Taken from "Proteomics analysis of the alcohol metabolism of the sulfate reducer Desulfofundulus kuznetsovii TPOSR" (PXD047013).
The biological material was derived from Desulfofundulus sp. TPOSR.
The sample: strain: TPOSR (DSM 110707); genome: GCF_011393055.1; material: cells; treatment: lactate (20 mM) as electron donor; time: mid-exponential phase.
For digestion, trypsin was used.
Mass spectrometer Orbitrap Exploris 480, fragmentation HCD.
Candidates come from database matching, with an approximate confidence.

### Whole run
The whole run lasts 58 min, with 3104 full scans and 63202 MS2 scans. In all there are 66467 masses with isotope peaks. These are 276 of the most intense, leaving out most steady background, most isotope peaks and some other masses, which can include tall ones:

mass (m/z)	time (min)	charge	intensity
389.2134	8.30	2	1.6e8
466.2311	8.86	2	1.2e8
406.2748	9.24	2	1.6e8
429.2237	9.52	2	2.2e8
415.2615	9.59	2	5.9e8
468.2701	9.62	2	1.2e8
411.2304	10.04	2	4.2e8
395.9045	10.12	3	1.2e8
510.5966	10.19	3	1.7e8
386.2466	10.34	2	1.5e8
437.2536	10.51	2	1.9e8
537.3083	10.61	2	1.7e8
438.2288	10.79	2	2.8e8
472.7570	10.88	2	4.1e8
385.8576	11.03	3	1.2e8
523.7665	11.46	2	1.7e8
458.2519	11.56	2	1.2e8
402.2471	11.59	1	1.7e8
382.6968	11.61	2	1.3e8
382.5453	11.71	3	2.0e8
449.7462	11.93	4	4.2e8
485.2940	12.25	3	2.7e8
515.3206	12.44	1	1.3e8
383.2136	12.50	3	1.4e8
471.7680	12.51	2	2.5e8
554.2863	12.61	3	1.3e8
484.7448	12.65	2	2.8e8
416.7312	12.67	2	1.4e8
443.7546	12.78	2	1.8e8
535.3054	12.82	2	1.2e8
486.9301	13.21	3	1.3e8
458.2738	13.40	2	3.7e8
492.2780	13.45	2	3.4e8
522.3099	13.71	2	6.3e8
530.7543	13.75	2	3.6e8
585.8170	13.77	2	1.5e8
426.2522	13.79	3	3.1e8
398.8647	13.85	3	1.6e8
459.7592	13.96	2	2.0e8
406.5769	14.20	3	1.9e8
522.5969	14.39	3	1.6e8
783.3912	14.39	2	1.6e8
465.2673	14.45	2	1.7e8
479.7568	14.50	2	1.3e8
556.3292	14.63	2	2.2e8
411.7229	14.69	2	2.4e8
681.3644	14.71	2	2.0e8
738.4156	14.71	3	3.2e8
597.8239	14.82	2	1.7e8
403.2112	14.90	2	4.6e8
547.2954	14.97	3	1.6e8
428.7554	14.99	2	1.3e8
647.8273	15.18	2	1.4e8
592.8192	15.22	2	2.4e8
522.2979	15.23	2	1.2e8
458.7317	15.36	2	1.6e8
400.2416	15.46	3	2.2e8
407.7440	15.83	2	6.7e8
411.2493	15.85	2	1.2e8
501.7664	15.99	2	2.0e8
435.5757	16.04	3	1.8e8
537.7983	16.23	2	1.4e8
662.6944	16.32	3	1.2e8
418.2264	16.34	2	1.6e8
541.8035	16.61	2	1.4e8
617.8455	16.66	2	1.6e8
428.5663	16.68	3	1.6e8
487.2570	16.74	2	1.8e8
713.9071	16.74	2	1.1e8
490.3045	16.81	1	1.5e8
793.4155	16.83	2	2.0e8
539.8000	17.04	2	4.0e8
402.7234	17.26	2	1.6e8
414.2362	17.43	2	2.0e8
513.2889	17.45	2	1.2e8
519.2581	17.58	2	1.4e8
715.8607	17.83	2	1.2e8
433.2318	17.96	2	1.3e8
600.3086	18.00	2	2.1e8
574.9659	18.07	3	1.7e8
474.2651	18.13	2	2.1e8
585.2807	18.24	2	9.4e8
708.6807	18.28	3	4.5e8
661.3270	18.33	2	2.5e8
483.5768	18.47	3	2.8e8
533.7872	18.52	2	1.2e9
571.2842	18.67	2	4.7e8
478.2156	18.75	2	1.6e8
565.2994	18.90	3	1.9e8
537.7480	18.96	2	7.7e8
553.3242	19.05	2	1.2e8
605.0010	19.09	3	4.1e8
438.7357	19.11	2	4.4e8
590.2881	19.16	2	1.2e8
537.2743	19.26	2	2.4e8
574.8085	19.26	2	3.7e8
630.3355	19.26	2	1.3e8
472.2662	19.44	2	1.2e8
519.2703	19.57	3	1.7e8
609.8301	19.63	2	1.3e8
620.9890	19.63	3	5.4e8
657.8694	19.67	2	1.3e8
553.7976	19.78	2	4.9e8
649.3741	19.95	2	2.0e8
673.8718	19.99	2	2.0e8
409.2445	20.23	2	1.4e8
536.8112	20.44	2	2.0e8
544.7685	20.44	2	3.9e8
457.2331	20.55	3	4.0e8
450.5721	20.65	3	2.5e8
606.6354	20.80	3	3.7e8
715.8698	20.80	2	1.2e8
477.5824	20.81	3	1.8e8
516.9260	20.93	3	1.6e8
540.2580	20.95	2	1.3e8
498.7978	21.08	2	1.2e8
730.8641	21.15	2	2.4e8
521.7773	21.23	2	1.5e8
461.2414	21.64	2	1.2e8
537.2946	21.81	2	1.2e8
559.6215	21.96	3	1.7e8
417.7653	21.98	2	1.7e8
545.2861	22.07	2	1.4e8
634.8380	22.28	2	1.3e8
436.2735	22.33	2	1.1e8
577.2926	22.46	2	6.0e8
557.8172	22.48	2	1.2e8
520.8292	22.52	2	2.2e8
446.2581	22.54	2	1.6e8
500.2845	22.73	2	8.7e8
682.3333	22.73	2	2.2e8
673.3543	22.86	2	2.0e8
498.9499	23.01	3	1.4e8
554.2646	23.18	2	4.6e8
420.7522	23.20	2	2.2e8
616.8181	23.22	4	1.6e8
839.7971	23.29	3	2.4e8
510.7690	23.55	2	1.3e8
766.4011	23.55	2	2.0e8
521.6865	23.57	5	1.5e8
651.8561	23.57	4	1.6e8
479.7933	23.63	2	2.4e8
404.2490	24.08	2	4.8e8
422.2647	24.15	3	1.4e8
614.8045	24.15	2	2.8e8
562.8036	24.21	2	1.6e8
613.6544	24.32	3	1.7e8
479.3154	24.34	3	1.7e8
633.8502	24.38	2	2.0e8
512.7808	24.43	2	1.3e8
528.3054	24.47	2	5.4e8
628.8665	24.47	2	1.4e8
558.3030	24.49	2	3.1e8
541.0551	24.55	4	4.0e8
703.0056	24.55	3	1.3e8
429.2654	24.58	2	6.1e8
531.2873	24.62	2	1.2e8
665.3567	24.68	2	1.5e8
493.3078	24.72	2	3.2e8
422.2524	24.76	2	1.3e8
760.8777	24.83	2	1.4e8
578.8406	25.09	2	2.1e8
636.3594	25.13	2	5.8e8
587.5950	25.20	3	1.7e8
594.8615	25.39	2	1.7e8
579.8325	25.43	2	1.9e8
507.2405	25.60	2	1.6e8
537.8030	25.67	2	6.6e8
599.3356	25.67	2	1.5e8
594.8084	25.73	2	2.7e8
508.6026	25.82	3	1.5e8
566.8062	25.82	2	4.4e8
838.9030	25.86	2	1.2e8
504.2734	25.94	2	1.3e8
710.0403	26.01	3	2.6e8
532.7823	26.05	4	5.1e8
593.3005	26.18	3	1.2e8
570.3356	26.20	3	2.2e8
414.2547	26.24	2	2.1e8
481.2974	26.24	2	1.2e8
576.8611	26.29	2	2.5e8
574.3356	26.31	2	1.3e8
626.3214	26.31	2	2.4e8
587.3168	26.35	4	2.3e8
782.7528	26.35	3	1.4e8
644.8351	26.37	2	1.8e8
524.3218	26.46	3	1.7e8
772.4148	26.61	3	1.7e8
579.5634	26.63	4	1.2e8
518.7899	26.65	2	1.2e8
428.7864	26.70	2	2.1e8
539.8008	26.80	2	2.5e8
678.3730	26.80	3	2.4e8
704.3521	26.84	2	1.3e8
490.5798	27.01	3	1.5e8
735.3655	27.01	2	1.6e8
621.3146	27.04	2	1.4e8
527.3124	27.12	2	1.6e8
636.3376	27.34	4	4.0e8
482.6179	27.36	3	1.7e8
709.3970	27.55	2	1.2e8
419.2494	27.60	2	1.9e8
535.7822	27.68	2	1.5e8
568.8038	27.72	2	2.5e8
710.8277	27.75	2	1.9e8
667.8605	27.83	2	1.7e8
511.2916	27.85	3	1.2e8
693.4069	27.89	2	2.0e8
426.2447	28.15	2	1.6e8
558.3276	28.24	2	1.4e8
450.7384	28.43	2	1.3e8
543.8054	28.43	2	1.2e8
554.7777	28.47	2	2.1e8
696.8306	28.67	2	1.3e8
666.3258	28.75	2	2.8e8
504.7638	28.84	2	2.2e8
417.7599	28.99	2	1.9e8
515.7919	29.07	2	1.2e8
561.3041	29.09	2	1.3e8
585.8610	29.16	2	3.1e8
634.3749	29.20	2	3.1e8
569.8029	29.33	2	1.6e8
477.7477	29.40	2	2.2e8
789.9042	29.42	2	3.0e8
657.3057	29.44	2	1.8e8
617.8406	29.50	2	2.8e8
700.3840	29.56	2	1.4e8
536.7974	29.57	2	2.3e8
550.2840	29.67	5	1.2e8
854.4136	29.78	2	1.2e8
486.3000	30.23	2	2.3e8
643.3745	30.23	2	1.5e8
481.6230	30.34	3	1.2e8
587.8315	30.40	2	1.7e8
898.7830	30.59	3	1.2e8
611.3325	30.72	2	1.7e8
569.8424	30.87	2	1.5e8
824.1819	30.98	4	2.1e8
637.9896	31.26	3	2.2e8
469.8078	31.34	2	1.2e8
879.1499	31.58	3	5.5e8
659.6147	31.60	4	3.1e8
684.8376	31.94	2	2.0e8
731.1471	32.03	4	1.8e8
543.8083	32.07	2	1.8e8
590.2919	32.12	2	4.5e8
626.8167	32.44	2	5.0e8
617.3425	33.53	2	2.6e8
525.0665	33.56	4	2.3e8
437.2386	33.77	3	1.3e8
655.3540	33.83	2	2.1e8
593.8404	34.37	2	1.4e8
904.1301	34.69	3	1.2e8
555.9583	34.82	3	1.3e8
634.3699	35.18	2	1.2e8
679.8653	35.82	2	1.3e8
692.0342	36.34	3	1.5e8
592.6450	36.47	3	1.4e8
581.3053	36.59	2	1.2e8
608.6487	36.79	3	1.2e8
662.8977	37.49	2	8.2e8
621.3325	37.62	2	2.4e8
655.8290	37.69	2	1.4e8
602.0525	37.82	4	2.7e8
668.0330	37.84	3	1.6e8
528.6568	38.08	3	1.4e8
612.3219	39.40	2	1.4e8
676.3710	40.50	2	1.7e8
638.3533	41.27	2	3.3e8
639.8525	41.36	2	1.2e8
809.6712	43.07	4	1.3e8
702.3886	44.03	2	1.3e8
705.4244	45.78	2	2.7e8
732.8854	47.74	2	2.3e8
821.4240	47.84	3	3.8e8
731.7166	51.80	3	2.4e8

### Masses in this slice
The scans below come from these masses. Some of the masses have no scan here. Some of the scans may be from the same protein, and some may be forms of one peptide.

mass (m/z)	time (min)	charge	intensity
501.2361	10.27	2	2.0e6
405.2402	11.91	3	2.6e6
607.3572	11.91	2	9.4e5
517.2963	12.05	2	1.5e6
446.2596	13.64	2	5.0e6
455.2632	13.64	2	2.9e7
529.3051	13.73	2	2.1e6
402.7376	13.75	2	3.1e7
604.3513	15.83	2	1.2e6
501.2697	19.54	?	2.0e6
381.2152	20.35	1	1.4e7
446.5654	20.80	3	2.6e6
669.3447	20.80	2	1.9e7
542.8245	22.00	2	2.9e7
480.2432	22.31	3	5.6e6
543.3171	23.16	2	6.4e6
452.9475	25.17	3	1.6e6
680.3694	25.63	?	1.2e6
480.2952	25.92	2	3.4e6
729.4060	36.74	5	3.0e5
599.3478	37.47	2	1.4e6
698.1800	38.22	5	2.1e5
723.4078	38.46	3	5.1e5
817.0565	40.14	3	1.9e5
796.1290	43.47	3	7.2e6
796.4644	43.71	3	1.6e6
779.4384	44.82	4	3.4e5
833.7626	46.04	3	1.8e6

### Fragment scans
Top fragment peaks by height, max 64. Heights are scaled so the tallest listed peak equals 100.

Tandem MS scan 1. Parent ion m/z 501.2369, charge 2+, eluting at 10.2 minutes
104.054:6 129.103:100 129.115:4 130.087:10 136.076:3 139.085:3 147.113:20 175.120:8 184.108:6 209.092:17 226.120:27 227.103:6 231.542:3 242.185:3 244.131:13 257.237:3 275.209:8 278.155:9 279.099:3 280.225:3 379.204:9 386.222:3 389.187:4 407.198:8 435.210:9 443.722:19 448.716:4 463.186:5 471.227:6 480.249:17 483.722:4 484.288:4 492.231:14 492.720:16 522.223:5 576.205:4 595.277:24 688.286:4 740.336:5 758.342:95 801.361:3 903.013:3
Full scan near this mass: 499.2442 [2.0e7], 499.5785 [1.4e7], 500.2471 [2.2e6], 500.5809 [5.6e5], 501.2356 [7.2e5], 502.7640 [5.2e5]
Plausible peptides: {"DKYDTTMK": 0.99}
From: DUF4351 domain-containing protein (GFC01_04615, A0A6N7IPQ8, Desulfofundulus thermobenzoicus)
Assigned peaks: 104.054 (immonium M), 129.103 (y(1)-H2O+), 130.087 (y(1)-NH3+), 136.076 (immonium Y), 147.113 (y(1)+), 226.120 (b(2)-H2O+), 227.103 (b(2)-NH3+), 244.131 (b(2)+), 278.155 (y(2)+), 279.099 (int(YD)), 379.204 (y(3)+), 389.187 (b(3)-H2O+), 407.198 (b(3)+), 435.210 (y(7)-NH3++), 443.722 (y(7)++), 480.249 (y(4)+), 492.231 (p-H2O++), 492.720 (p-NH3++), 522.223 (b(4)+), 595.277 (y(5)+), 740.336 (y(6)-H2O+), 758.342 (y(6)+)

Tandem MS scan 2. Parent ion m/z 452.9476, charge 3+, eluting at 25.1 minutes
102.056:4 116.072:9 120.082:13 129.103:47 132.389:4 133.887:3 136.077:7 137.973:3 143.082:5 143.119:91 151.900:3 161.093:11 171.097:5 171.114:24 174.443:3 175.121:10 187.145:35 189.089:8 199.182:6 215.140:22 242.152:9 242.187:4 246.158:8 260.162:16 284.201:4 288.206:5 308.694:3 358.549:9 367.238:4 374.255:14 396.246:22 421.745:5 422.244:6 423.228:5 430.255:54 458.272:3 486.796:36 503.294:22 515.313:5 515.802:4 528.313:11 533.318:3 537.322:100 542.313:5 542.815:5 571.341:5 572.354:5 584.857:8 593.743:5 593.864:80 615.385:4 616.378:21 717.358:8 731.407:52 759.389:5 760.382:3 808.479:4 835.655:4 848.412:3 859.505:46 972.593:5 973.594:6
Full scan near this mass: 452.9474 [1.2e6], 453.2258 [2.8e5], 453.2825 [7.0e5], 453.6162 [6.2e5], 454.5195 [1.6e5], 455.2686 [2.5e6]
Plausible peptides: {"GLITIKDIEKAR": 0.99}
From: Inosine-5'-monophosphate dehydrogenase (guaB, A0A1M6CIL3, Desulfofundulus thermosubterraneus)
Assigned peaks: 102.056 (immonium E), 143.119 (a(2)+), 171.114 (b(2)+), 175.121 (y(1)+), 187.145 (int(IT-CO)), 215.140 (int(IT)), 242.187 (int(IK)), 246.158 (y(2)+), 284.201 (b(3)+), 308.694 (y(5)++), 358.549 (y(9)+++), 367.238 (b(4)-H2O+), 374.255 (y(3)+), 396.246 (y(10)+++), 421.745 (y(7)-NH3++), 430.255 (y(7)++), 486.796 (y(8)++), 503.294 (y(4)+), 528.313 (y(9)-H2O++), 537.322 (y(9)++), 584.857 (y(10)-H2O++), 593.864 (y(10)++), 616.378 (y(5)+), 731.407 (y(6)+), 859.505 (y(7)+), 972.593 (y(8)+), 973.594 (y(8)+ M+1)

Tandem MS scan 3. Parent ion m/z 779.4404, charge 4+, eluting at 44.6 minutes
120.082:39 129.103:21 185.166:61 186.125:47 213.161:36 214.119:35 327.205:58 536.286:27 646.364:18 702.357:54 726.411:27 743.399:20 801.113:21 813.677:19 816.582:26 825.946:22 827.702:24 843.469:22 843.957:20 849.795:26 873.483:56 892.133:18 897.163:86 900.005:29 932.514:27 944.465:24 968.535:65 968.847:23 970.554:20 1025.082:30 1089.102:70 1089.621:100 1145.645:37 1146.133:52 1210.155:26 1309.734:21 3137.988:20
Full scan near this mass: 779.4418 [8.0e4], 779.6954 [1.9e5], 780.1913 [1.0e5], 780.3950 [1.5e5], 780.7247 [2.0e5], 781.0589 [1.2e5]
Plausible peptides: {"LVNVAAEQLGALHILVNNAGITRDNLVMR": 0.90}
From: 3-oxoacyl-[acyl-carrier-protein] reductase (SAMN02745219_01234, A0A1M6EL22, Desulfofundulus thermosubterraneus)
Assigned peaks: 185.166 (a(2)+), 186.125 (int(VN-CO)), 213.161 (b(2)+), 214.119 (int(VN)), 327.205 (b(3)+), 726.411 (y(20)+++), 843.469 (y(15)++), 849.795 (y(23)+++), 873.483 (y(24)+++), 897.163 (y(25)+++), 900.005 (y(16)++), 968.535 (y(17)++), 1025.082 (y(18)++), 1089.102 (y(20)++), 1145.645 (y(21)++), 1309.734 (y(24)++)

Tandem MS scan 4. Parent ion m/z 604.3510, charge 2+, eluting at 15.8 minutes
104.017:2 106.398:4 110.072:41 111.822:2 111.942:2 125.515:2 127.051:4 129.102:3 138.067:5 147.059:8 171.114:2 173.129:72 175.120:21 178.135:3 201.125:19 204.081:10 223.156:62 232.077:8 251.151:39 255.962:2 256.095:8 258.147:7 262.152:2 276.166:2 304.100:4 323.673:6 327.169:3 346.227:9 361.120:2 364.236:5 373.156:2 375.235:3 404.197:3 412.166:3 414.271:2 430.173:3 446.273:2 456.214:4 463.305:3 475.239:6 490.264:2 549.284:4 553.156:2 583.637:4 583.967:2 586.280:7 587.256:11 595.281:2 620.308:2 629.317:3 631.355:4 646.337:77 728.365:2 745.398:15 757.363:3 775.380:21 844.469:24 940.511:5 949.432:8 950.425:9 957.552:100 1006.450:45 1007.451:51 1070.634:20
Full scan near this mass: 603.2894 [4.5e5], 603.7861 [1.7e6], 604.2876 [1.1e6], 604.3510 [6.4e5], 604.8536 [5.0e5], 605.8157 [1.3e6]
Plausible peptides: {"HILVNNAGITR": 0.99}
From: 3-oxoacyl-[acyl-carrier-protein] reductase (SAMN02745219_01234, A0A1M6EL22, Desulfofundulus thermosubterraneus)
Assigned peaks: 110.072 (immonium H), 171.114 (int(GI)), 175.120 (y(1)+), 223.156 (a(2)+), 251.151 (b(2)+), 276.166 (y(2)+), 346.227 (b(3)-H2O+), 364.236 (b(3)+), 446.273 (y(4)+), 463.305 (b(4)+), 631.355 (y(6)+), 728.365 (y(7)-NH3+), 745.398 (y(7)+), 844.469 (y(8)+), 957.552 (y(9)+), 1070.634 (y(10)+)

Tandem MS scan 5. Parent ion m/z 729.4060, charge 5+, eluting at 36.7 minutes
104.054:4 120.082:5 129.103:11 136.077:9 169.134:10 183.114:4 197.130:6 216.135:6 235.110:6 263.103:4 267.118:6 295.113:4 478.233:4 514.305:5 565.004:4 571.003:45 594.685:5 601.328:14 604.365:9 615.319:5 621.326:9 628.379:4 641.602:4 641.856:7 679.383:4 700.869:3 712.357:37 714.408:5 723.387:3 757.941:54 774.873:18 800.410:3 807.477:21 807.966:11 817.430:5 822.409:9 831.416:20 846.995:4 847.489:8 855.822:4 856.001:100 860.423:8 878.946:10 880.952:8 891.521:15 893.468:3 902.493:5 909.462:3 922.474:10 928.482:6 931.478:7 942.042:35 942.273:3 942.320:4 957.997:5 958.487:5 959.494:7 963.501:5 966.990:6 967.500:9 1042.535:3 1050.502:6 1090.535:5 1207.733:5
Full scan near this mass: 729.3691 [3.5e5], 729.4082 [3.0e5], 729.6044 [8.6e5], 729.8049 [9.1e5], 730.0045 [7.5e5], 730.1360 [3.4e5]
Plausible peptides: {"DFSKPVGEVMTKDNLVTAPVGTTLEQAKEILRR": 0.90}
From: Inosine-5'-monophosphate dehydrogenase (guaB, A0A1M6CIL3, Desulfofundulus thermosubterraneus)
Assigned peaks: 104.054 (immonium M), 120.082 (immonium F), 169.134 (int(PV-CO)), 197.130 (int(PV)), 216.135 (int(SK)), 235.110 (a(2)+), 263.103 (b(2)+), 478.233 (b(4)+), 571.003 (y(15)+++), 594.685 (y(16)+++), 621.326 (b(17)+++), 628.379 (y(10)++), 757.941 (y(13)++), 774.873 (b(14)++), 807.477 (y(14)++), 822.409 (b(15)-H2O++), 831.416 (b(15)++), 846.995 (y(15)-H2O++), 847.489 (y(15)-NH3++), 856.001 (y(15)++), 860.423 (b(8)+), 880.952 (b(16)++), 891.521 (y(16)++), 922.474 (b(17)-H2O++), 931.478 (b(17)++), 942.042 (y(17)++), 957.997 (b(18)-H2O++), 958.487 (b(18)-NH3++), 959.494 (b(9)+), 966.990 (b(18)++), 1090.535 (b(10)+)

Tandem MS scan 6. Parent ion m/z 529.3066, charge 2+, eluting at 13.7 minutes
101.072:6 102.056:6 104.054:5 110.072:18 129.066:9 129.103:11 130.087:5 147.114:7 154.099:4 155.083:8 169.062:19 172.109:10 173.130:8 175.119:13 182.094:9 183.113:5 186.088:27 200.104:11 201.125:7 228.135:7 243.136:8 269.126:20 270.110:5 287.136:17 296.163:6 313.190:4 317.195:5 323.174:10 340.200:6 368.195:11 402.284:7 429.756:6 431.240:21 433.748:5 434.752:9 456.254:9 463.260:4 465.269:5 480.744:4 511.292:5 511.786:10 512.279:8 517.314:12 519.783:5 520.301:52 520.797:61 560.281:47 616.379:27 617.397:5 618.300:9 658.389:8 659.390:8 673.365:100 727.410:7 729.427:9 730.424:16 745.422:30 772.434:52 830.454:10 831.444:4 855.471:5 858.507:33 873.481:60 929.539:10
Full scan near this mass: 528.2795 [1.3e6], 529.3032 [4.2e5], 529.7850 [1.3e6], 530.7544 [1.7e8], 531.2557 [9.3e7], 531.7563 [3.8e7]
Plausible peptides: {"QALEVDRVK": 0.99}
From: Inosine-5'-monophosphate dehydrogenase (guaB, A0A1M6CIL3, Desulfofundulus thermosubterraneus)
Assigned peaks: 101.072 (a(1)+), 102.056 (immonium E), 129.103 (y(1)-H2O+), 130.087 (y(1)-NH3+), 147.114 (y(1)+), 172.109 (a(2)+), 182.094 (b(2)-H2O+), 200.104 (b(2)+), 296.163 (b(3)-NH3+), 313.190 (b(3)+), 402.284 (y(3)+), 429.756 (y(7)++), 456.254 (b(8)++), 465.269 (y(8)++), 517.314 (y(4)+), 520.301 (p-H2O++), 520.797 (p-NH3++), 616.379 (y(5)+), 727.410 (y(6)-H2O+), 745.422 (y(6)+), 858.507 (y(7)+), 929.539 (y(8)+)

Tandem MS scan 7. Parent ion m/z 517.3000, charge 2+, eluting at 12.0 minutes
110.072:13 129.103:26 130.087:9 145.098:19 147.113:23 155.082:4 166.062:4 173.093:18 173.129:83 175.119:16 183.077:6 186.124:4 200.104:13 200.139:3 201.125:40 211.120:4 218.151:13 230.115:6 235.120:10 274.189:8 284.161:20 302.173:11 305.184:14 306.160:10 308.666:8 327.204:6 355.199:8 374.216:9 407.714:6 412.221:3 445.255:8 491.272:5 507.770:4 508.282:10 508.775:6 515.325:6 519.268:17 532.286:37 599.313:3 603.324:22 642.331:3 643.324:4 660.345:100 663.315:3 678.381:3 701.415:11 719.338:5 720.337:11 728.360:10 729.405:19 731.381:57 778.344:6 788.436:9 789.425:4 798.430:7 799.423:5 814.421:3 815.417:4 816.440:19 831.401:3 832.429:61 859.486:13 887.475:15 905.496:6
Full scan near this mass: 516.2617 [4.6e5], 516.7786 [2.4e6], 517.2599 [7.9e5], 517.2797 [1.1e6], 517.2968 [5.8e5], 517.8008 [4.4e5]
Plausible peptides: {"ARQYPLSAK": 0.85, "other": 0.15}
From: Inosine-5'-monophosphate dehydrogenase (guaB, A0A1M6CIL3, Desulfofundulus thermosubterraneus)
Assigned peaks: 129.103 (y(1)-H2O+), 130.087 (y(1)-NH3+), 147.113 (y(1)+), 200.139 (y(2)-H2O+), 201.125 (y(2)-NH3+), 211.120 (b(2)-NH3+), 218.151 (y(2)+), 305.184 (y(3)+), 308.666 (b(5)++), 491.272 (a(4)+), 508.775 (p-NH3++), 515.325 (y(5)+), 519.268 (b(4)+), 678.381 (y(6)+), 701.415 (a(6)+), 729.405 (b(6)+), 788.436 (y(7)-H2O+), 789.425 (y(7)-NH3+), 798.430 (b(7)-H2O+), 799.423 (b(7)-NH3+), 816.440 (b(7)+), 859.486 (a(8)+), 887.475 (b(8)+)
Likely co-fragmented peptide: SLTAGASAAGAR, charge 2, m/z 516.78; its peaks: 175.119 (y(1)+), 302.173 (b(3)+), 374.216 (y(4)+), 445.255 (y(5)+), 532.286 (y(6)+), 603.324 (y(7)+), 660.345 (y(8)+), 731.381 (y(9)+), 832.429 (y(10)+)

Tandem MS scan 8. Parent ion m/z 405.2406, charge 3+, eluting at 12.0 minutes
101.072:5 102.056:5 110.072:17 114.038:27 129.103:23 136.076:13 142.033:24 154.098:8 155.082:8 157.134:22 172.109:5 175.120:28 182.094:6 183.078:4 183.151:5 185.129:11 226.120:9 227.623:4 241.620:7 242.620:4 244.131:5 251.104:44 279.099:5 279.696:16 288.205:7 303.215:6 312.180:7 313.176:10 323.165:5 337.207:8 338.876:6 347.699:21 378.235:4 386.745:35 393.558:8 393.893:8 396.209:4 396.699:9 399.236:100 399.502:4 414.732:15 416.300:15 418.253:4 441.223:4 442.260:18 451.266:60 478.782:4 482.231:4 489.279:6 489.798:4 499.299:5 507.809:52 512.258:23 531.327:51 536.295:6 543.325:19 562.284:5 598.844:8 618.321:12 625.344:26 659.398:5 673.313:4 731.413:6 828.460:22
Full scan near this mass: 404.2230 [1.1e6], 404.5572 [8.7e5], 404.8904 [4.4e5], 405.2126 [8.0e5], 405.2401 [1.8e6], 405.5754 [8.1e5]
Against scan 6, the neutral mass is about 156.10 Da heavier. Shifted by that mass, divided by the ion's charge: that scan's y(1)+ to 303.215 (y(2)+ here), y(7)++ to 507.809 (y(8)++ here), y(8)++ to 543.325 (y(9)++ here).
Plausible peptides: {"QALEVDRVKR": 0.99}
From: Inosine-5'-monophosphate dehydrogenase (guaB, A0A1M6CIL3, Desulfofundulus thermosubterraneus)
Assigned peaks: 101.072 (a(1)+), 102.056 (immonium E), 157.134 (int(AL-CO)), 172.109 (a(2)+), 175.120 (y(1)+), 182.094 (b(2)-H2O+), 183.078 (b(2)-NH3+), 185.129 (int(AL)), 279.696 (y(4)++), 303.215 (y(2)+), 337.207 (y(5)++), 338.876 (y(8)+++), 378.235 (y(6)-NH3++), 386.745 (y(6)++), 399.236 (p-H2O+++), 442.260 (y(7)-H2O++), 451.266 (y(7)++), 499.299 (y(8)-NH3++), 507.809 (y(8)++), 543.325 (y(9)++)

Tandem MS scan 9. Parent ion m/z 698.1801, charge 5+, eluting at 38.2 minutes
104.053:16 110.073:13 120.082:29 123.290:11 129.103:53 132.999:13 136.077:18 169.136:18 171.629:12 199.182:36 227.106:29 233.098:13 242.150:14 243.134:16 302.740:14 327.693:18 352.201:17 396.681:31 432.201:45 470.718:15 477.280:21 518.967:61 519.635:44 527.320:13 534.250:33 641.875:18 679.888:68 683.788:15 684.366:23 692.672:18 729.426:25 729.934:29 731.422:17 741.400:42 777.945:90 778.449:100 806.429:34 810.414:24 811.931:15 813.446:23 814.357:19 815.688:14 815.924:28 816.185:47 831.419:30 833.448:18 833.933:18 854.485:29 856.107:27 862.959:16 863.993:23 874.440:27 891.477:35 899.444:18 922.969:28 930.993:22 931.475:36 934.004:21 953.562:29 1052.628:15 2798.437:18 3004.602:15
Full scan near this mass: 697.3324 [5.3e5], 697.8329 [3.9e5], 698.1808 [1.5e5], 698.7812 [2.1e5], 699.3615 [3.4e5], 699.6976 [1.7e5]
Against scan 5, the neutral mass is about 156.13 Da lighter. Shared peaks include scan 5's b(15)++ and b(17)++. Moved by the same mass, divided by the ion's charge: that scan's y(13)++ to 679.888 (y(12)++ here), y(14)++ to 729.426 (y(13)++ here), y(15)++ to 777.945 (y(14)++ here), y(15)+++ to 518.967 (y(14)+++ here), y(17)++ to 863.993 (y(16)++ here).
Plausible peptides: {"DFSKPVGEVMTKDNLVTAPVGTTLEQAKEILR": 0.60, "other": 0.40}
From: Inosine-5'-monophosphate dehydrogenase (guaB, A0A1M6CIL3, Desulfofundulus thermosubterraneus), if the peptide is right
Assigned peaks: 104.053 (immonium M), 120.082 (immonium F), 518.967 (y(14)+++), 679.888 (y(12)++), 729.426 (y(13)++), 729.934 (y(13)++ M+1), 777.945 (y(14)++), 778.449 (y(14)++ M+1), 831.419 (b(15)++), 863.993 (y(16)++), 922.969 (b(17)-NH3++), 931.475 (b(17)++)

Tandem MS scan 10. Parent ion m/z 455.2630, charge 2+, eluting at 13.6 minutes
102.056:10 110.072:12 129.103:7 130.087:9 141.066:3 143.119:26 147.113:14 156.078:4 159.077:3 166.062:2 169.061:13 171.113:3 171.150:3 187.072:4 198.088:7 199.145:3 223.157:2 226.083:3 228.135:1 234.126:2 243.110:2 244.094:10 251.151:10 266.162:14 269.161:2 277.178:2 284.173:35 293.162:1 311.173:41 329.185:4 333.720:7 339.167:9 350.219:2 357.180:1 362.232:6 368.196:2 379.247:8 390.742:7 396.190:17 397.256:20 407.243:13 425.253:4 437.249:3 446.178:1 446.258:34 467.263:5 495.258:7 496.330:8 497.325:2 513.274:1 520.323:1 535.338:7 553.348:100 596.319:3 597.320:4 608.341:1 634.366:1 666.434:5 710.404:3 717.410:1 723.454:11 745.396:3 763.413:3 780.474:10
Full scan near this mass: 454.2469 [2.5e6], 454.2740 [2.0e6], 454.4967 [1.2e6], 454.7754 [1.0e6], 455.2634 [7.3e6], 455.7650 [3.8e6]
Plausible peptides: {"EGGIGVIHK": 0.99}
From: Inosine-5'-monophosphate dehydrogenase (guaB, A0A1M6CIL3, Desulfofundulus thermosubterraneus)
Assigned peaks: 102.056 (a(1)+), 110.072 (immonium H), 129.103 (y(1)-H2O+), 130.087 (y(1)-NH3+), 143.119 (int(GI-CO)), 147.113 (y(1)+), 159.077 (a(2)+), 169.061 (b(2)-H2O+), 171.113 (int(GI)), 187.072 (b(2)+), 223.157 (int(IH-CO)), 226.083 (b(3)-H2O+), 228.135 (int(GGI)), 244.094 (b(3)+), 251.151 (int(IH)), 266.162 (y(2)-H2O+), 277.178 (y(5)++), 284.173 (y(2)+), 329.185 (a(4)+), 333.720 (y(6)++), 339.167 (b(4)-H2O+), 350.219 (int(VIH)), 357.180 (b(4)+), 362.232 (y(7)++), 379.247 (y(3)-H2O+), 390.742 (y(8)++), 396.190 (b(5)-H2O+), 397.256 (y(3)+), 407.243 (int(GVIH)), 446.258 (p-H2O++), 495.258 (b(6)-H2O+), 496.330 (y(4)+), 513.274 (b(6)+), 553.348 (y(5)+), 608.341 (b(7)-H2O+), 666.434 (y(6)+), 723.454 (y(7)+), 745.396 (b(8)-H2O+), 763.413 (b(8)+), 780.474 (y(8)+)

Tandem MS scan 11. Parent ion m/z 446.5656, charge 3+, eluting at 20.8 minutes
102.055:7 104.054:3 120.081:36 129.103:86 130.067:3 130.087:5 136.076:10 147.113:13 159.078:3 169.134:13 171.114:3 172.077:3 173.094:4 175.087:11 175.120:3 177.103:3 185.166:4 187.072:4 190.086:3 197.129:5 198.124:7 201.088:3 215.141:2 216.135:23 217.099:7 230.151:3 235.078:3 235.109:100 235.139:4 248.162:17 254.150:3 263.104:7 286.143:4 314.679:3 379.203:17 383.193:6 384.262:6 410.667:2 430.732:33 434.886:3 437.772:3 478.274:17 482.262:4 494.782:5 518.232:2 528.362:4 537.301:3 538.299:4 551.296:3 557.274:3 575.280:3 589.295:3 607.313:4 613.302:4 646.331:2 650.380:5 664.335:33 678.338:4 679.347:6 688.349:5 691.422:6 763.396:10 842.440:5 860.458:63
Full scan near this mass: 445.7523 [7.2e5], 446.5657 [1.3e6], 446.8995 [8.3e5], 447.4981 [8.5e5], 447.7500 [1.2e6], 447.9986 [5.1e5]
Plausible peptides: {"DFSKPVGEVMTK": 0.99}
From: Inosine-5'-monophosphate dehydrogenase (guaB, A0A1M6CIL3, Desulfofundulus thermosubterraneus)
Assigned peaks: 102.055 (immonium E), 104.054 (immonium M), 120.081 (immonium F), 129.103 (y(1)-H2O+), 130.087 (y(1)-NH3+), 147.113 (y(1)+), 159.078 (int(GE-CO)), 169.134 (int(PV-CO)), 187.072 (int(GE)), 197.129 (int(PV)), 198.124 (int(SK-H2O)), 216.135 (int(SK)), 230.151 (y(2)-H2O+), 235.109 (a(2)+), 248.162 (y(2)+), 254.150 (int(PVG)), 263.104 (b(2)+), 286.143 (int(VGE)), 379.203 (y(3)+), 383.193 (int(PVGE)), 430.732 (y(8)++), 478.274 (y(4)+), 482.262 (int(PVGEV)), 494.782 (y(9)++), 538.299 (y(10)++), 557.274 (b(5)-H2O+), 575.280 (b(5)+), 607.313 (y(5)+), 613.302 (int(PVGEVM)), 646.331 (y(6)-H2O+), 664.335 (y(6)+), 842.440 (y(8)-H2O+), 860.458 (y(8)+)

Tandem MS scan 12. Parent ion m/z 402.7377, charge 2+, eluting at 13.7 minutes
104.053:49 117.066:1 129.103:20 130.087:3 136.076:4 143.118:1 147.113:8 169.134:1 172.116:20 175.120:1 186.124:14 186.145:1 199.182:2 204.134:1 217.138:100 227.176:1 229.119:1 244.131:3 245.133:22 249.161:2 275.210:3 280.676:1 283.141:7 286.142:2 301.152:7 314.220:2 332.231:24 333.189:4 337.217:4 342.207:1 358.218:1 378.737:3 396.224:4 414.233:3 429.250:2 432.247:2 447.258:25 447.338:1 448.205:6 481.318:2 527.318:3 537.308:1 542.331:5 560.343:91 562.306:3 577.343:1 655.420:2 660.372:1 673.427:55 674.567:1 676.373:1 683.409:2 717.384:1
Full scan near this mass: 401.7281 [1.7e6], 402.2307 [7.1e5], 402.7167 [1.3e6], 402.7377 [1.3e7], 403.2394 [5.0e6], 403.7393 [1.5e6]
Plausible peptides: {"MLLDGKK": 0.99}
From: 3-oxoacyl-[acyl-carrier-protein] reductase (SAMN02745219_01234, A0A1M6EL22, Desulfofundulus thermosubterraneus)
Assigned peaks: 104.053 (immonium M), 129.103 (y(1)-H2O+), 130.087 (y(1)-NH3+), 147.113 (y(1)+), 186.124 (int(GK)), 199.182 (int(LL-CO)), 217.138 (a(2)+), 227.176 (int(LL)), 229.119 (int(LD)), 245.133 (b(2)+), 275.210 (y(2)+), 280.676 (y(5)++), 286.142 (int(LDG)), 301.152 (int(DGK)), 314.220 (y(3)-H2O+), 332.231 (y(3)+), 337.217 (y(6)++), 358.218 (b(3)+), 414.233 (int(LDGK)), 429.250 (y(4)-H2O+), 447.258 (y(4)+), 542.331 (y(5)-H2O+), 560.343 (y(5)+), 655.420 (y(6)-H2O+), 673.427 (y(6)+)

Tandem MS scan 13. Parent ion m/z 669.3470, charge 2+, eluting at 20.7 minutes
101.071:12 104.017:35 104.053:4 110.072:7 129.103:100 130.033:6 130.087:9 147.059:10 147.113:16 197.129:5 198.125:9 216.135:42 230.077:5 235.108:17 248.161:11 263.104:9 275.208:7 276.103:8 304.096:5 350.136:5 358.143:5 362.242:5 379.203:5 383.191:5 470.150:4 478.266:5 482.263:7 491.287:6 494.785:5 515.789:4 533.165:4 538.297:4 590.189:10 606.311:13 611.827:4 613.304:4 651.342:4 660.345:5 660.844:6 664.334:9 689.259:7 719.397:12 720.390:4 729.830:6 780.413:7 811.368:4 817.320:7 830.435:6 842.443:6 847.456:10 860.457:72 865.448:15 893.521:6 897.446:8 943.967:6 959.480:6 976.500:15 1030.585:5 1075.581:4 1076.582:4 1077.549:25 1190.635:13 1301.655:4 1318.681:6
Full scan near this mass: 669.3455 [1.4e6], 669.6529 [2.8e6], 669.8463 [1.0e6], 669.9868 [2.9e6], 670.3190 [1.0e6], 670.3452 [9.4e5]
The same neutral mass as scan 11, in a different charge state and at about the same time. Recurring here: that scan's y(1)+, y(2)+, y(3)+, y(4)+, y(6)+, y(8)+, y(9)++ and y(10)++.
Plausible peptides: {"DFSKPVGEVMTK": 0.99}
From: Inosine-5'-monophosphate dehydrogenase (guaB, A0A1M6CIL3, Desulfofundulus thermosubterraneus)
Assigned peaks: 104.053 (immonium M), 129.103 (y(1)-H2O+), 130.087 (y(1)-NH3+), 147.113 (y(1)+), 235.108 (a(2)+), 248.161 (y(2)+), 263.104 (b(2)+), 350.136 (b(3)+), 379.203 (y(3)+), 383.191 (int(PVGE)), 478.266 (y(4)+), 482.263 (int(PVGEV)), 494.785 (y(9)++), 538.297 (y(10)++), 611.827 (y(11)++), 613.304 (int(PVGEVM)), 660.345 (p-H2O++), 660.844 (p-H2O++ M+1), 664.334 (y(6)+), 842.443 (y(8)-H2O+), 860.457 (y(8)+), 959.480 (b(9)+), 1075.581 (y(10)+), 1076.582 (y(10)+ M+1)

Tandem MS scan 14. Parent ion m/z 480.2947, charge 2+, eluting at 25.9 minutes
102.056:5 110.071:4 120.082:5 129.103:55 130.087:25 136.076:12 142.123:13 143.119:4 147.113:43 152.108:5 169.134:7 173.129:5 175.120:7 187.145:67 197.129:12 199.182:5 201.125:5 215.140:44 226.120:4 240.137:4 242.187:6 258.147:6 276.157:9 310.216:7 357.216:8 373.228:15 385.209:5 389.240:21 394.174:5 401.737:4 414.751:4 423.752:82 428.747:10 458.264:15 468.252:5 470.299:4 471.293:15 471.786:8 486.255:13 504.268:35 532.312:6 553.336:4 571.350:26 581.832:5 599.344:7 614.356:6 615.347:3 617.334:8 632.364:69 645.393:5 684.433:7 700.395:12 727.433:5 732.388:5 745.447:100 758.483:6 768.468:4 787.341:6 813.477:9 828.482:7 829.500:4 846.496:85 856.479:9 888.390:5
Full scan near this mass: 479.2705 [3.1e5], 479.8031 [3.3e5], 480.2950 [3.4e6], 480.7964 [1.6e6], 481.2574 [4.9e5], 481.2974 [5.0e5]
Plausible peptides: {"ITIKDIEK": 0.99}
From: Inosine-5'-monophosphate dehydrogenase (guaB, A0A1M6CIL3, Desulfofundulus thermosubterraneus)
Assigned peaks: 102.056 (immonium E), 129.103 (y(1)-H2O+), 130.087 (y(1)-NH3+), 147.113 (y(1)+), 187.145 (a(2)+), 197.129 (b(2)-H2O+), 215.140 (b(2)+), 242.187 (int(IK)), 258.147 (y(2)-H2O+), 276.157 (y(2)+), 310.216 (b(3)-H2O+), 357.216 (int(IKD)), 373.228 (y(6)++), 389.240 (y(3)+), 414.751 (y(7)-H2O++), 423.752 (y(7)++), 458.264 (int(TIKD)), 470.299 (int(IKDI)), 471.293 (p-H2O++), 486.255 (y(4)-H2O+), 504.268 (y(4)+), 553.336 (b(5)-H2O+), 571.350 (b(5)+), 614.356 (y(5)-H2O+), 632.364 (y(5)+), 684.433 (b(6)+), 727.433 (y(6)-H2O+), 745.447 (y(6)+), 813.477 (b(7)+), 828.482 (y(7)-H2O+), 846.496 (y(7)+)

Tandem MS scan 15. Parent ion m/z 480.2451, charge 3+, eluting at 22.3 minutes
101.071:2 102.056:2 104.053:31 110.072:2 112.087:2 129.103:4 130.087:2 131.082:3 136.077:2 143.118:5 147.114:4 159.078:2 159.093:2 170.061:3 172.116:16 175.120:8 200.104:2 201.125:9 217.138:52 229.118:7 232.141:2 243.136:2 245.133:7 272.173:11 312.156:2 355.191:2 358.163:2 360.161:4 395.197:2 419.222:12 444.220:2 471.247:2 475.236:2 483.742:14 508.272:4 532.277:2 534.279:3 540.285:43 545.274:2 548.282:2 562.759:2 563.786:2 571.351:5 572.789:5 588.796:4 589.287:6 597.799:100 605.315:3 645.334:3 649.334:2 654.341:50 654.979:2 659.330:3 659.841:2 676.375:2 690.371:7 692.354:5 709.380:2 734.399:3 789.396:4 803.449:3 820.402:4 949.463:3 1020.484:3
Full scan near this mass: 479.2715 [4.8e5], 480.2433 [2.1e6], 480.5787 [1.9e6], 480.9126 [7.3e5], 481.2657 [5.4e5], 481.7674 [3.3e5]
Plausible peptides: {"MLDLEQSAGYRR": 0.99}
From: DUF4351 domain-containing protein (GFC01_04615, A0A6N7IPQ8, Desulfofundulus thermobenzoicus)
Assigned peaks: 101.071 (immonium Q), 102.056 (immonium E), 104.053 (immonium M), 112.087 (immonium R-NH3), 131.082 (int(SA-CO)), 136.077 (immonium Y), 159.078 (int(SA)), 175.120 (y(1)+), 201.125 (int(LD-CO)), 217.138 (a(2)+), 229.118 (int(LD)), 243.136 (int(LE)), 245.133 (b(2)+), 355.191 (y(6)++), 358.163 (int(DLE)), 360.161 (b(3)+), 419.222 (y(7)++), 471.247 (int(LDLE)), 483.742 (y(8)++), 534.279 (y(4)-NH3+), 540.285 (y(9)++), 588.796 (y(10)-H2O++), 589.287 (y(10)-NH3++), 597.799 (y(10)++), 605.315 (y(5)-NH3+), 645.334 (y(11)-H2O++), 654.341 (y(11)++), 692.354 (y(6)-NH3+), 709.380 (y(6)+), 820.402 (y(7)-NH3+)

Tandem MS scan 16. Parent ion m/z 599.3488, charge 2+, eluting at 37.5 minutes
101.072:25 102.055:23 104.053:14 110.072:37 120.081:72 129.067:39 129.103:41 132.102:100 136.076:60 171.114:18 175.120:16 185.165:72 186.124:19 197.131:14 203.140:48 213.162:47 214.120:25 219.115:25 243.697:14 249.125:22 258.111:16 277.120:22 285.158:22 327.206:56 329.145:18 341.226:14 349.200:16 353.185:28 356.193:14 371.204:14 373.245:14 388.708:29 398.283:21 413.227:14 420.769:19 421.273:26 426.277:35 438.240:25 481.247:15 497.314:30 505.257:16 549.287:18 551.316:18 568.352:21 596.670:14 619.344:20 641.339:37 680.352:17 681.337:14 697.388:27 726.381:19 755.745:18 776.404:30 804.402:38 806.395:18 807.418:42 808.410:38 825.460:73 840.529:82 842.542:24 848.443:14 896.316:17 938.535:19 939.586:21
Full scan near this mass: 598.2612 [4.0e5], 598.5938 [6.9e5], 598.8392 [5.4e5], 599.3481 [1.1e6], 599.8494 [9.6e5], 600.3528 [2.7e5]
Plausible peptides: {"LVNVAAEQLGAL": 0.99}
From: 3-oxoacyl-[acyl-carrier-protein] reductase (SAMN02745219_01234, A0A1M6EL22, Desulfofundulus thermosubterraneus)
Assigned peaks: 101.072 (immonium Q), 102.055 (immonium E), 132.102 (y(1)+), 185.165 (a(2)+), 203.140 (y(2)+), 213.162 (b(2)+), 285.158 (int(NVA)), 327.206 (b(3)+), 356.193 (int(NVAA)), 373.245 (y(4)+), 426.277 (b(4)+), 497.314 (b(5)+), 551.316 (b(6)-NH3+), 568.352 (b(6)+), 680.352 (b(7)-NH3+), 697.388 (b(7)+), 808.410 (b(8)-NH3+), 825.460 (b(8)+), 938.535 (b(9)+)

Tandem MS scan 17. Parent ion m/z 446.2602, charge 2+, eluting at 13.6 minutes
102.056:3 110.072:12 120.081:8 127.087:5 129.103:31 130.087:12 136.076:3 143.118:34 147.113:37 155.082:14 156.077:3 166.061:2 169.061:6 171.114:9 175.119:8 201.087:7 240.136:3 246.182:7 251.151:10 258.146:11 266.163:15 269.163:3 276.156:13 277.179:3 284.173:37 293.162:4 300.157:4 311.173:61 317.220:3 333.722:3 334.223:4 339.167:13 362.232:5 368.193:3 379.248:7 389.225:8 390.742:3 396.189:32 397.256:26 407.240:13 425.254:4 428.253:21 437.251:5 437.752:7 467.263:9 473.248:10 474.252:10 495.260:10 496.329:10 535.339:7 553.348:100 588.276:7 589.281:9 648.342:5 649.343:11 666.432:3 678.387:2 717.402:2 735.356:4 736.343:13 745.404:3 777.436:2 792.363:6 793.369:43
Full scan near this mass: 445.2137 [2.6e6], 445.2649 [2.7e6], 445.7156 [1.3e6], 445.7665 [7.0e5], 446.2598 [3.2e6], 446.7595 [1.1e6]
Compared with scan 10, the neutral mass is about 18.01 Da lighter. Shared peaks include that scan's y(3)+, y(4)+, y(5)+, y(5)++, y(6)+, y(6)++, y(7)++ and y(8)++. Shifted by that mass: scan 10's b(2)+ to 169.061, b(4)+ to 339.167, b(6)+ to 495.260, b(8)+ to 745.404.
Plausible peptides: {"(pyro)-EGGIGVIHK": 0.90}
From: Inosine-5'-monophosphate dehydrogenase (guaB, A0A1M6CIL3, Desulfofundulus thermosubterraneus)
Assigned peaks: 102.056 (immonium E), 110.072 (immonium H), 129.103 (y(1)-H2O+), 130.087 (y(1)-NH3+), 143.118 (int(GI-CO)), 147.113 (y(1)+), 169.061 (b(2)+), 171.114 (int(GI)), 251.151 (int(IH)), 266.163 (y(2)-H2O+), 277.179 (y(5)++), 284.173 (y(2)+), 311.173 (a(4)+), 333.722 (y(6)++), 339.167 (b(4)+), 362.232 (y(7)++), 368.193 (a(5)+), 379.248 (y(3)-H2O+), 390.742 (y(8)++), 396.189 (b(5)+), 397.256 (y(3)+), 407.240 (int(GVIH)), 437.251 (p-H2O++), 467.263 (a(6)+), 495.260 (b(6)+), 496.329 (y(4)+), 553.348 (y(5)+), 666.432 (y(6)+), 717.402 (a(8)+), 745.404 (b(8)+)

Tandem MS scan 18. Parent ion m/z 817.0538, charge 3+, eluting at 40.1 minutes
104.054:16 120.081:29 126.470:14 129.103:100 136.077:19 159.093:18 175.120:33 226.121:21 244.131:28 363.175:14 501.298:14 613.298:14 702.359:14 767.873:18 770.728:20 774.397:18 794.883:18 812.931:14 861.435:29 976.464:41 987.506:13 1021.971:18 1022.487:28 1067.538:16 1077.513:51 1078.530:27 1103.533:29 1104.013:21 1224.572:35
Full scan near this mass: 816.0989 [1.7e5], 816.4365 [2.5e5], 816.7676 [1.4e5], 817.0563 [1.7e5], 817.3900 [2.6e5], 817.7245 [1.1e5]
Plausible peptides: {"DKYDTTMKELFTDSEEDLIR": 0.90}
From: a variant or close relative of DUF4351 domain-containing protein (GFC01_04615, A0A6N7IPQ8, Desulfofundulus thermobenzoicus)
Assigned peaks: 104.054 (immonium M), 120.081 (immonium F), 136.077 (immonium Y), 175.120 (y(1)+), 226.121 (b(2)-H2O+), 244.131 (b(2)+), 613.298 (b(10)++), 774.397 (y(6)+), 794.883 (b(13)++), 861.435 (y(7)+), 976.464 (y(8)+), 1021.971 (y(17)++), 1077.513 (y(9)+), 1103.533 (y(18)++), 1224.572 (y(10)+)

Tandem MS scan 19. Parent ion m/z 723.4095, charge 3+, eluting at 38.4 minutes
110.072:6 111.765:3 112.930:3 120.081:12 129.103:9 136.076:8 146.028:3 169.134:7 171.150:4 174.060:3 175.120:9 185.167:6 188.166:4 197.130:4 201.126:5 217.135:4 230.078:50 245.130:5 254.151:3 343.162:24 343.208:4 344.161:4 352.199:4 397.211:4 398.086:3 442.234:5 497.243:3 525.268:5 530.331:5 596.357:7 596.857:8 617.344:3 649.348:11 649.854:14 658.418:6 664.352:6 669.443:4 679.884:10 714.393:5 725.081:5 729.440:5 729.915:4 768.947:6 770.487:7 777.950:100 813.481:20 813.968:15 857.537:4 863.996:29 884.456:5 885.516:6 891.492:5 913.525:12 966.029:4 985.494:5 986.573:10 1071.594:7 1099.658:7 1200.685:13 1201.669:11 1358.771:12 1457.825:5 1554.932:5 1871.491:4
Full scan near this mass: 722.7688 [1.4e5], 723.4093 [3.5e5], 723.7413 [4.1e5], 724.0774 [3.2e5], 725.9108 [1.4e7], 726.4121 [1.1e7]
Plausible peptides: {"DNLVTAPVGTTLEQAKEILR": 0.99}
From: Inosine-5'-monophosphate dehydrogenase (guaB, A0A1M6CIL3, Desulfofundulus thermosubterraneus)
Assigned peaks: 169.134 (int(PV-CO)), 175.120 (y(1)+), 197.130 (int(PV)), 201.126 (int(VT)), 230.078 (b(2)+), 254.151 (int(PVG)), 343.162 (b(3)+), 442.234 (b(4)+), 525.268 (b(5)-H2O+), 530.331 (y(4)+), 658.418 (y(5)+), 679.884 (y(12)++), 768.947 (y(14)-H2O++), 777.950 (y(14)++), 813.481 (y(15)++), 857.537 (y(7)+), 863.996 (y(16)++), 884.456 (b(17)++), 913.525 (y(17)++), 986.573 (y(8)+), 1099.658 (y(9)+), 1200.685 (y(10)+), 1358.771 (y(12)+), 1457.825 (y(13)+)

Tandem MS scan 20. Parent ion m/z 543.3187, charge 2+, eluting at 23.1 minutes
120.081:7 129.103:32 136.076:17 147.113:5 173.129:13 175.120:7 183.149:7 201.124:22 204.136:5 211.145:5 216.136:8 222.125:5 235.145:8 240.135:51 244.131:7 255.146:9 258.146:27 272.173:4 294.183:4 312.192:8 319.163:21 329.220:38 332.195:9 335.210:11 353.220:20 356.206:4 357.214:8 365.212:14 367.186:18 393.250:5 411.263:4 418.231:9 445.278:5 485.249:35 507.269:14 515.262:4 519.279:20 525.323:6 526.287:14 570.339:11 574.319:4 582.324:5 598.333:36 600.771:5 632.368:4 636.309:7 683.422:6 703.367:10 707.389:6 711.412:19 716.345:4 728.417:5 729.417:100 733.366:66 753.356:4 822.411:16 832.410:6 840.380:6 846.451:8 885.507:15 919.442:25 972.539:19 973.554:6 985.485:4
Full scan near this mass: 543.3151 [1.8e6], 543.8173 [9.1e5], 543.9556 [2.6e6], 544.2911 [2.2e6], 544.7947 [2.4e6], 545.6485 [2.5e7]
Plausible peptides: {"ISGVPITVN(deam)GK": 0.99}
From: Inosine-5'-monophosphate dehydrogenase (guaB, A0A1M6CIL3, Desulfofundulus thermosubterraneus)
Assigned peaks: 129.103 (y(1)-H2O+), 147.113 (y(1)+), 173.129 (a(2)+), 201.124 (b(2)+), 204.136 (y(2)+), 240.135 (b(3)-H2O+), 244.131 (int(SGV)), 258.146 (b(3)+), 294.183 (int(PIT-H2O)), 312.192 (int(PIT)), 319.163 (y(3)+), 329.220 (a(4)+), 356.206 (y(7)-H2O++), 357.214 (b(4)+), 365.212 (y(7)++), 411.263 (int(VPIT)), 418.231 (y(4)+), 519.279 (y(5)+), 526.287 (int(PITVN(deam))), 632.368 (y(6)+), 711.412 (y(7)-H2O+), 729.417 (y(7)+), 885.507 (y(9)+), 972.539 (y(10)+)

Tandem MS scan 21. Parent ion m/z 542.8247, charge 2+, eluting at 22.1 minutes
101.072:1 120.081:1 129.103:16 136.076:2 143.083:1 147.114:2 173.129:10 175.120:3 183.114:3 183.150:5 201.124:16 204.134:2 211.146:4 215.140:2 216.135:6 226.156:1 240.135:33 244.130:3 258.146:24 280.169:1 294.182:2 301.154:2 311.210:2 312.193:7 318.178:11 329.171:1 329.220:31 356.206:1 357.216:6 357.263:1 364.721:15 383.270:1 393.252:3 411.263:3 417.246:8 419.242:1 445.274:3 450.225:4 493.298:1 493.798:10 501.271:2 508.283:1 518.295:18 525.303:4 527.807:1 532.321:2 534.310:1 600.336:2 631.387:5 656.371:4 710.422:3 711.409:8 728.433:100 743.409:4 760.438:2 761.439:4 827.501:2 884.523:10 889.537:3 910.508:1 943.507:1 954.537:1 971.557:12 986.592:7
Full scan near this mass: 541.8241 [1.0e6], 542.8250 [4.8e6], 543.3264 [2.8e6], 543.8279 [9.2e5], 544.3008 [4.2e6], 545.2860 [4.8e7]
Compared with scan 20, this peptide measures about 0.99 Da lighter. Recurring here: scan 20's b(2)+, b(3)+, b(4)+, y(1)+ and y(2)+. Shifted by that mass: scan 20's y(3)+ to 318.178, y(4)+ to 417.246, y(5)+ to 518.295, y(6)+ to 631.387, y(7)+ to 728.433.
Plausible peptides: {"ISGVPITVNGK": 0.99}
From: Inosine-5'-monophosphate dehydrogenase (guaB, A0A1M6CIL3, Desulfofundulus thermosubterraneus)
Assigned peaks: 129.103 (y(1)-H2O+), 147.114 (y(1)+), 173.129 (a(2)+), 183.114 (b(2)-H2O+), 183.150 (int(PI-CO)), 201.124 (b(2)+), 204.134 (y(2)+), 211.146 (int(PI)), 215.140 (int(IT)), 240.135 (b(3)-H2O+), 244.130 (int(SGV)), 258.146 (b(3)+), 294.182 (int(PIT-H2O)), 301.154 (y(3)-NH3+), 312.193 (int(PIT)), 318.178 (y(3)+), 329.220 (a(4)+), 356.206 (y(7)-NH3++), 357.216 (b(4)+), 364.721 (y(7)++), 411.263 (int(VPIT)), 417.246 (y(4)+), 501.271 (y(5)-NH3+), 518.295 (y(5)+), 525.303 (int(PITVN)), 534.310 (p-NH3++), 631.387 (y(6)+), 710.422 (y(7)-H2O+), 711.409 (y(7)-NH3+), 728.433 (y(7)+), 827.501 (y(8)+), 884.523 (y(9)+), 954.537 (y(10)-NH3+), 971.557 (y(10)+)

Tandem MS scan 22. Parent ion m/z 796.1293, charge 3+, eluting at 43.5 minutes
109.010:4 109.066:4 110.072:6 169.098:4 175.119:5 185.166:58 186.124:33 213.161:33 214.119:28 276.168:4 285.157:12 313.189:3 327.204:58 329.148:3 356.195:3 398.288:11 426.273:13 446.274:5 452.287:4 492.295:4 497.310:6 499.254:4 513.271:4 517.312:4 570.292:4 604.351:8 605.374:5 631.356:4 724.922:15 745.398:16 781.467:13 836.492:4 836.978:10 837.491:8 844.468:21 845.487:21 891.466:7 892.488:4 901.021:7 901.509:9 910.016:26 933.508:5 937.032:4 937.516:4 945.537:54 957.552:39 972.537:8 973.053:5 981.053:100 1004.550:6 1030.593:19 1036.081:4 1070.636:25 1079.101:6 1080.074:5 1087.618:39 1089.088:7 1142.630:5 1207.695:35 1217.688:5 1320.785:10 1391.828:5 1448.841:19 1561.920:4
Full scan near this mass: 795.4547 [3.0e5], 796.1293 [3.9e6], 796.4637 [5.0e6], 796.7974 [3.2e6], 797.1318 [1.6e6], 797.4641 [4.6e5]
Relative to scan 3, the neutral mass is about 728.37 Da lighter. Recurring here: that scan's b(2)+ and b(3)+. Moved by the same mass, divided by the ion's charge: scan 3's y(17)++ to 604.351 (y(11)++ here), y(20)++ to 724.922 (y(14)++ here), y(21)++ to 781.467 (y(15)++ here), y(24)++ to 945.537 (y(18)++ here).
Plausible peptides: {"LVNVAAEQLGALHILVNNAGITR": 0.99}
From: 3-oxoacyl-[acyl-carrier-protein] reductase (SAMN02745219_01234, A0A1M6EL22, Desulfofundulus thermosubterraneus)
Assigned peaks: 110.072 (immonium H), 175.119 (y(1)+), 185.166 (a(2)+), 186.124 (y(3)-H2O++), 213.161 (b(2)+), 214.119 (int(VN)), 276.168 (y(2)+), 285.157 (int(NVA)), 313.189 (int(VNV)), 327.204 (b(3)+), 329.148 (int(AEQ)), 356.195 (int(NVAA)), 426.273 (b(4)+), 446.274 (y(4)+), 497.310 (b(5)+), 517.312 (y(5)+), 604.351 (y(11)++), 631.356 (y(6)+), 724.922 (y(14)++), 745.398 (y(7)+), 781.467 (y(15)++), 836.492 (y(16)-H2O++), 836.978 (y(16)-NH3++), 844.468 (y(8)+), 901.509 (y(17)-NH3++), 910.016 (y(17)++), 945.537 (y(18)++), 957.552 (y(9)+), 972.537 (y(19)-NH3++), 981.053 (y(19)++), 1030.593 (y(20)++), 1070.636 (y(10)+), 1079.101 (y(21)-NH3++), 1087.618 (y(21)++), 1207.695 (y(11)+), 1320.785 (y(12)+), 1391.828 (y(13)+), 1448.841 (y(14)+), 1561.920 (y(15)+)

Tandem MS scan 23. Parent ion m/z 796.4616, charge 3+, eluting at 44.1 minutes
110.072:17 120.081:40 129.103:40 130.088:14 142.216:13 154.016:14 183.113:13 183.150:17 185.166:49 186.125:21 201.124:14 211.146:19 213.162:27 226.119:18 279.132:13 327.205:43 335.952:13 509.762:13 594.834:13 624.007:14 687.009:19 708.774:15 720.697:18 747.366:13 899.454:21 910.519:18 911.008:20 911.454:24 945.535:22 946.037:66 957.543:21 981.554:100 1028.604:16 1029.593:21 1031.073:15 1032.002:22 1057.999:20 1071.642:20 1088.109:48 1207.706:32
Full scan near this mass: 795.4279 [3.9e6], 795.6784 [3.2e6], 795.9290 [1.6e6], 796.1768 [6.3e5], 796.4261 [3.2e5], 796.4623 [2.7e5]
Relative to scan 22, the neutral mass is about 1.00 Da heavier. Shared peaks include that scan's b(2)+, b(3)+, y(9)+ and y(11)+. Moved by the same mass, divided by the ion's charge: that scan's y(17)++ to 910.519, y(18)++ to 946.037, y(19)++ to 981.554, y(20)++ to 1031.073, y(21)++ to 1088.109.
Plausible peptides: {"LVNVAAEQ(deam)LGALHILVNNAGITR": 0.70, "other": 0.30}
From: 3-oxoacyl-[acyl-carrier-protein] reductase (SAMN02745219_01234, A0A1M6EL22, Desulfofundulus thermosubterraneus), if the peptide is right
Assigned peaks: 110.072 (immonium H), 185.166 (a(2)+), 186.125 (y(3)-H2O++), 213.162 (b(2)+), 327.205 (b(3)+), 910.519 (y(17)++), 946.037 (y(18)++), 957.543 (y(9)+), 981.554 (y(19)++), 1031.073 (y(20)++), 1088.109 (y(21)++), 1207.706 (y(11)+)

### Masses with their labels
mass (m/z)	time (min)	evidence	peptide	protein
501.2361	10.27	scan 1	DKYDTTMK	DUF4351 domain-containing protein (A0A6N7IPQ8)
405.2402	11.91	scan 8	QALEVDRVKR	guaB
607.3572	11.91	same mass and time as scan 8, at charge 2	QALEVDRVKR	guaB
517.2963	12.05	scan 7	ARQYPLSAK	guaB
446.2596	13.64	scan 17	(pyro)-EGGIGVIHK	guaB
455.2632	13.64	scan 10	EGGIGVIHK	guaB
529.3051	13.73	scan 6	QALEVDRVK	guaB
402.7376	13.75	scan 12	MLLDGKK	3-oxoacyl-[acyl-carrier-protein] reductase (A0A1M6EL22)
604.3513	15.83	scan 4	HILVNNAGITR	3-oxoacyl-[acyl-carrier-protein] reductase (A0A1M6EL22)
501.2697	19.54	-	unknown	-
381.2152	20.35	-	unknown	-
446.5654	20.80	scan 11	DFSKPVGEVMTK	guaB
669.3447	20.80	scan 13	DFSKPVGEVMTK	guaB
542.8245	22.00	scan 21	ISGVPITVNGK	guaB
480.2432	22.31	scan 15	MLDLEQSAGYRR	DUF4351 domain-containing protein (A0A6N7IPQ8)
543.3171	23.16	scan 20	ISGVPITVN(deam)GK	guaB
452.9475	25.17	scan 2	GLITIKDIEKAR	guaB
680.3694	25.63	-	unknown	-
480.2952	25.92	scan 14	ITIKDIEK	guaB
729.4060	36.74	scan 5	DFSKPVGEVMTKDNLVTAPVGTTLEQAKEILRR	guaB
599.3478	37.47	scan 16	LVNVAAEQLGAL	3-oxoacyl-[acyl-carrier-protein] reductase (A0A1M6EL22)
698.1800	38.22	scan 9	DFSKPVGEVMTKDNLVTAPVGTTLEQAKEILR (uncertain)	guaB, if the peptide is right
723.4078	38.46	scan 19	DNLVTAPVGTTLEQAKEILR	guaB
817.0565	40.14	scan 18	DKYDTTMKELFTDSEEDLIR	a variant or close relative of DUF4351 domain-containing protein (A0A6N7IPQ8)
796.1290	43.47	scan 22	LVNVAAEQLGALHILVNNAGITR	3-oxoacyl-[acyl-carrier-protein] reductase (A0A1M6EL22)
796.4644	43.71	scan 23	LVNVAAEQ(deam)LGALHILVNNAGITR (uncertain)	3-oxoacyl-[acyl-carrier-protein] reductase (A0A1M6EL22), if the peptide is right
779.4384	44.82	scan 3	LVNVAAEQLGALHILVNNAGITRDNLVMR	3-oxoacyl-[acyl-carrier-protein] reductase (A0A1M6EL22)
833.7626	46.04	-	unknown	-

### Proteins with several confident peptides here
- Scans 1, 15 and 18: 3 peptides of DUF4351 domain-containing protein (GFC01_04615, A0A6N7IPQ8, Desulfofundulus thermobenzoicus) or of its close relatives.
- Scans 2, 5, 6, 7, 8, 10, 11, 13, 14, 17, 19, 20 and 21: 10 peptides of Inosine-5'-monophosphate dehydrogenase (guaB, A0A1M6CIL3, Desulfofundulus thermosubterraneus). These scans cover residues 67-75, 82-91, 121-131, 146-178 and 195-213 of its 486 residues. Scan 9 may belong here too.
- Scans 3, 4, 12, 16 and 22: 5 peptides of 3-oxoacyl-[acyl-carrier-protein] reductase (SAMN02745219_01234, A0A1M6EL22, Desulfofundulus thermosubterraneus). These scans cover residues 1-7 and 73-101 of its 247 residues. Scan 23 may belong here too.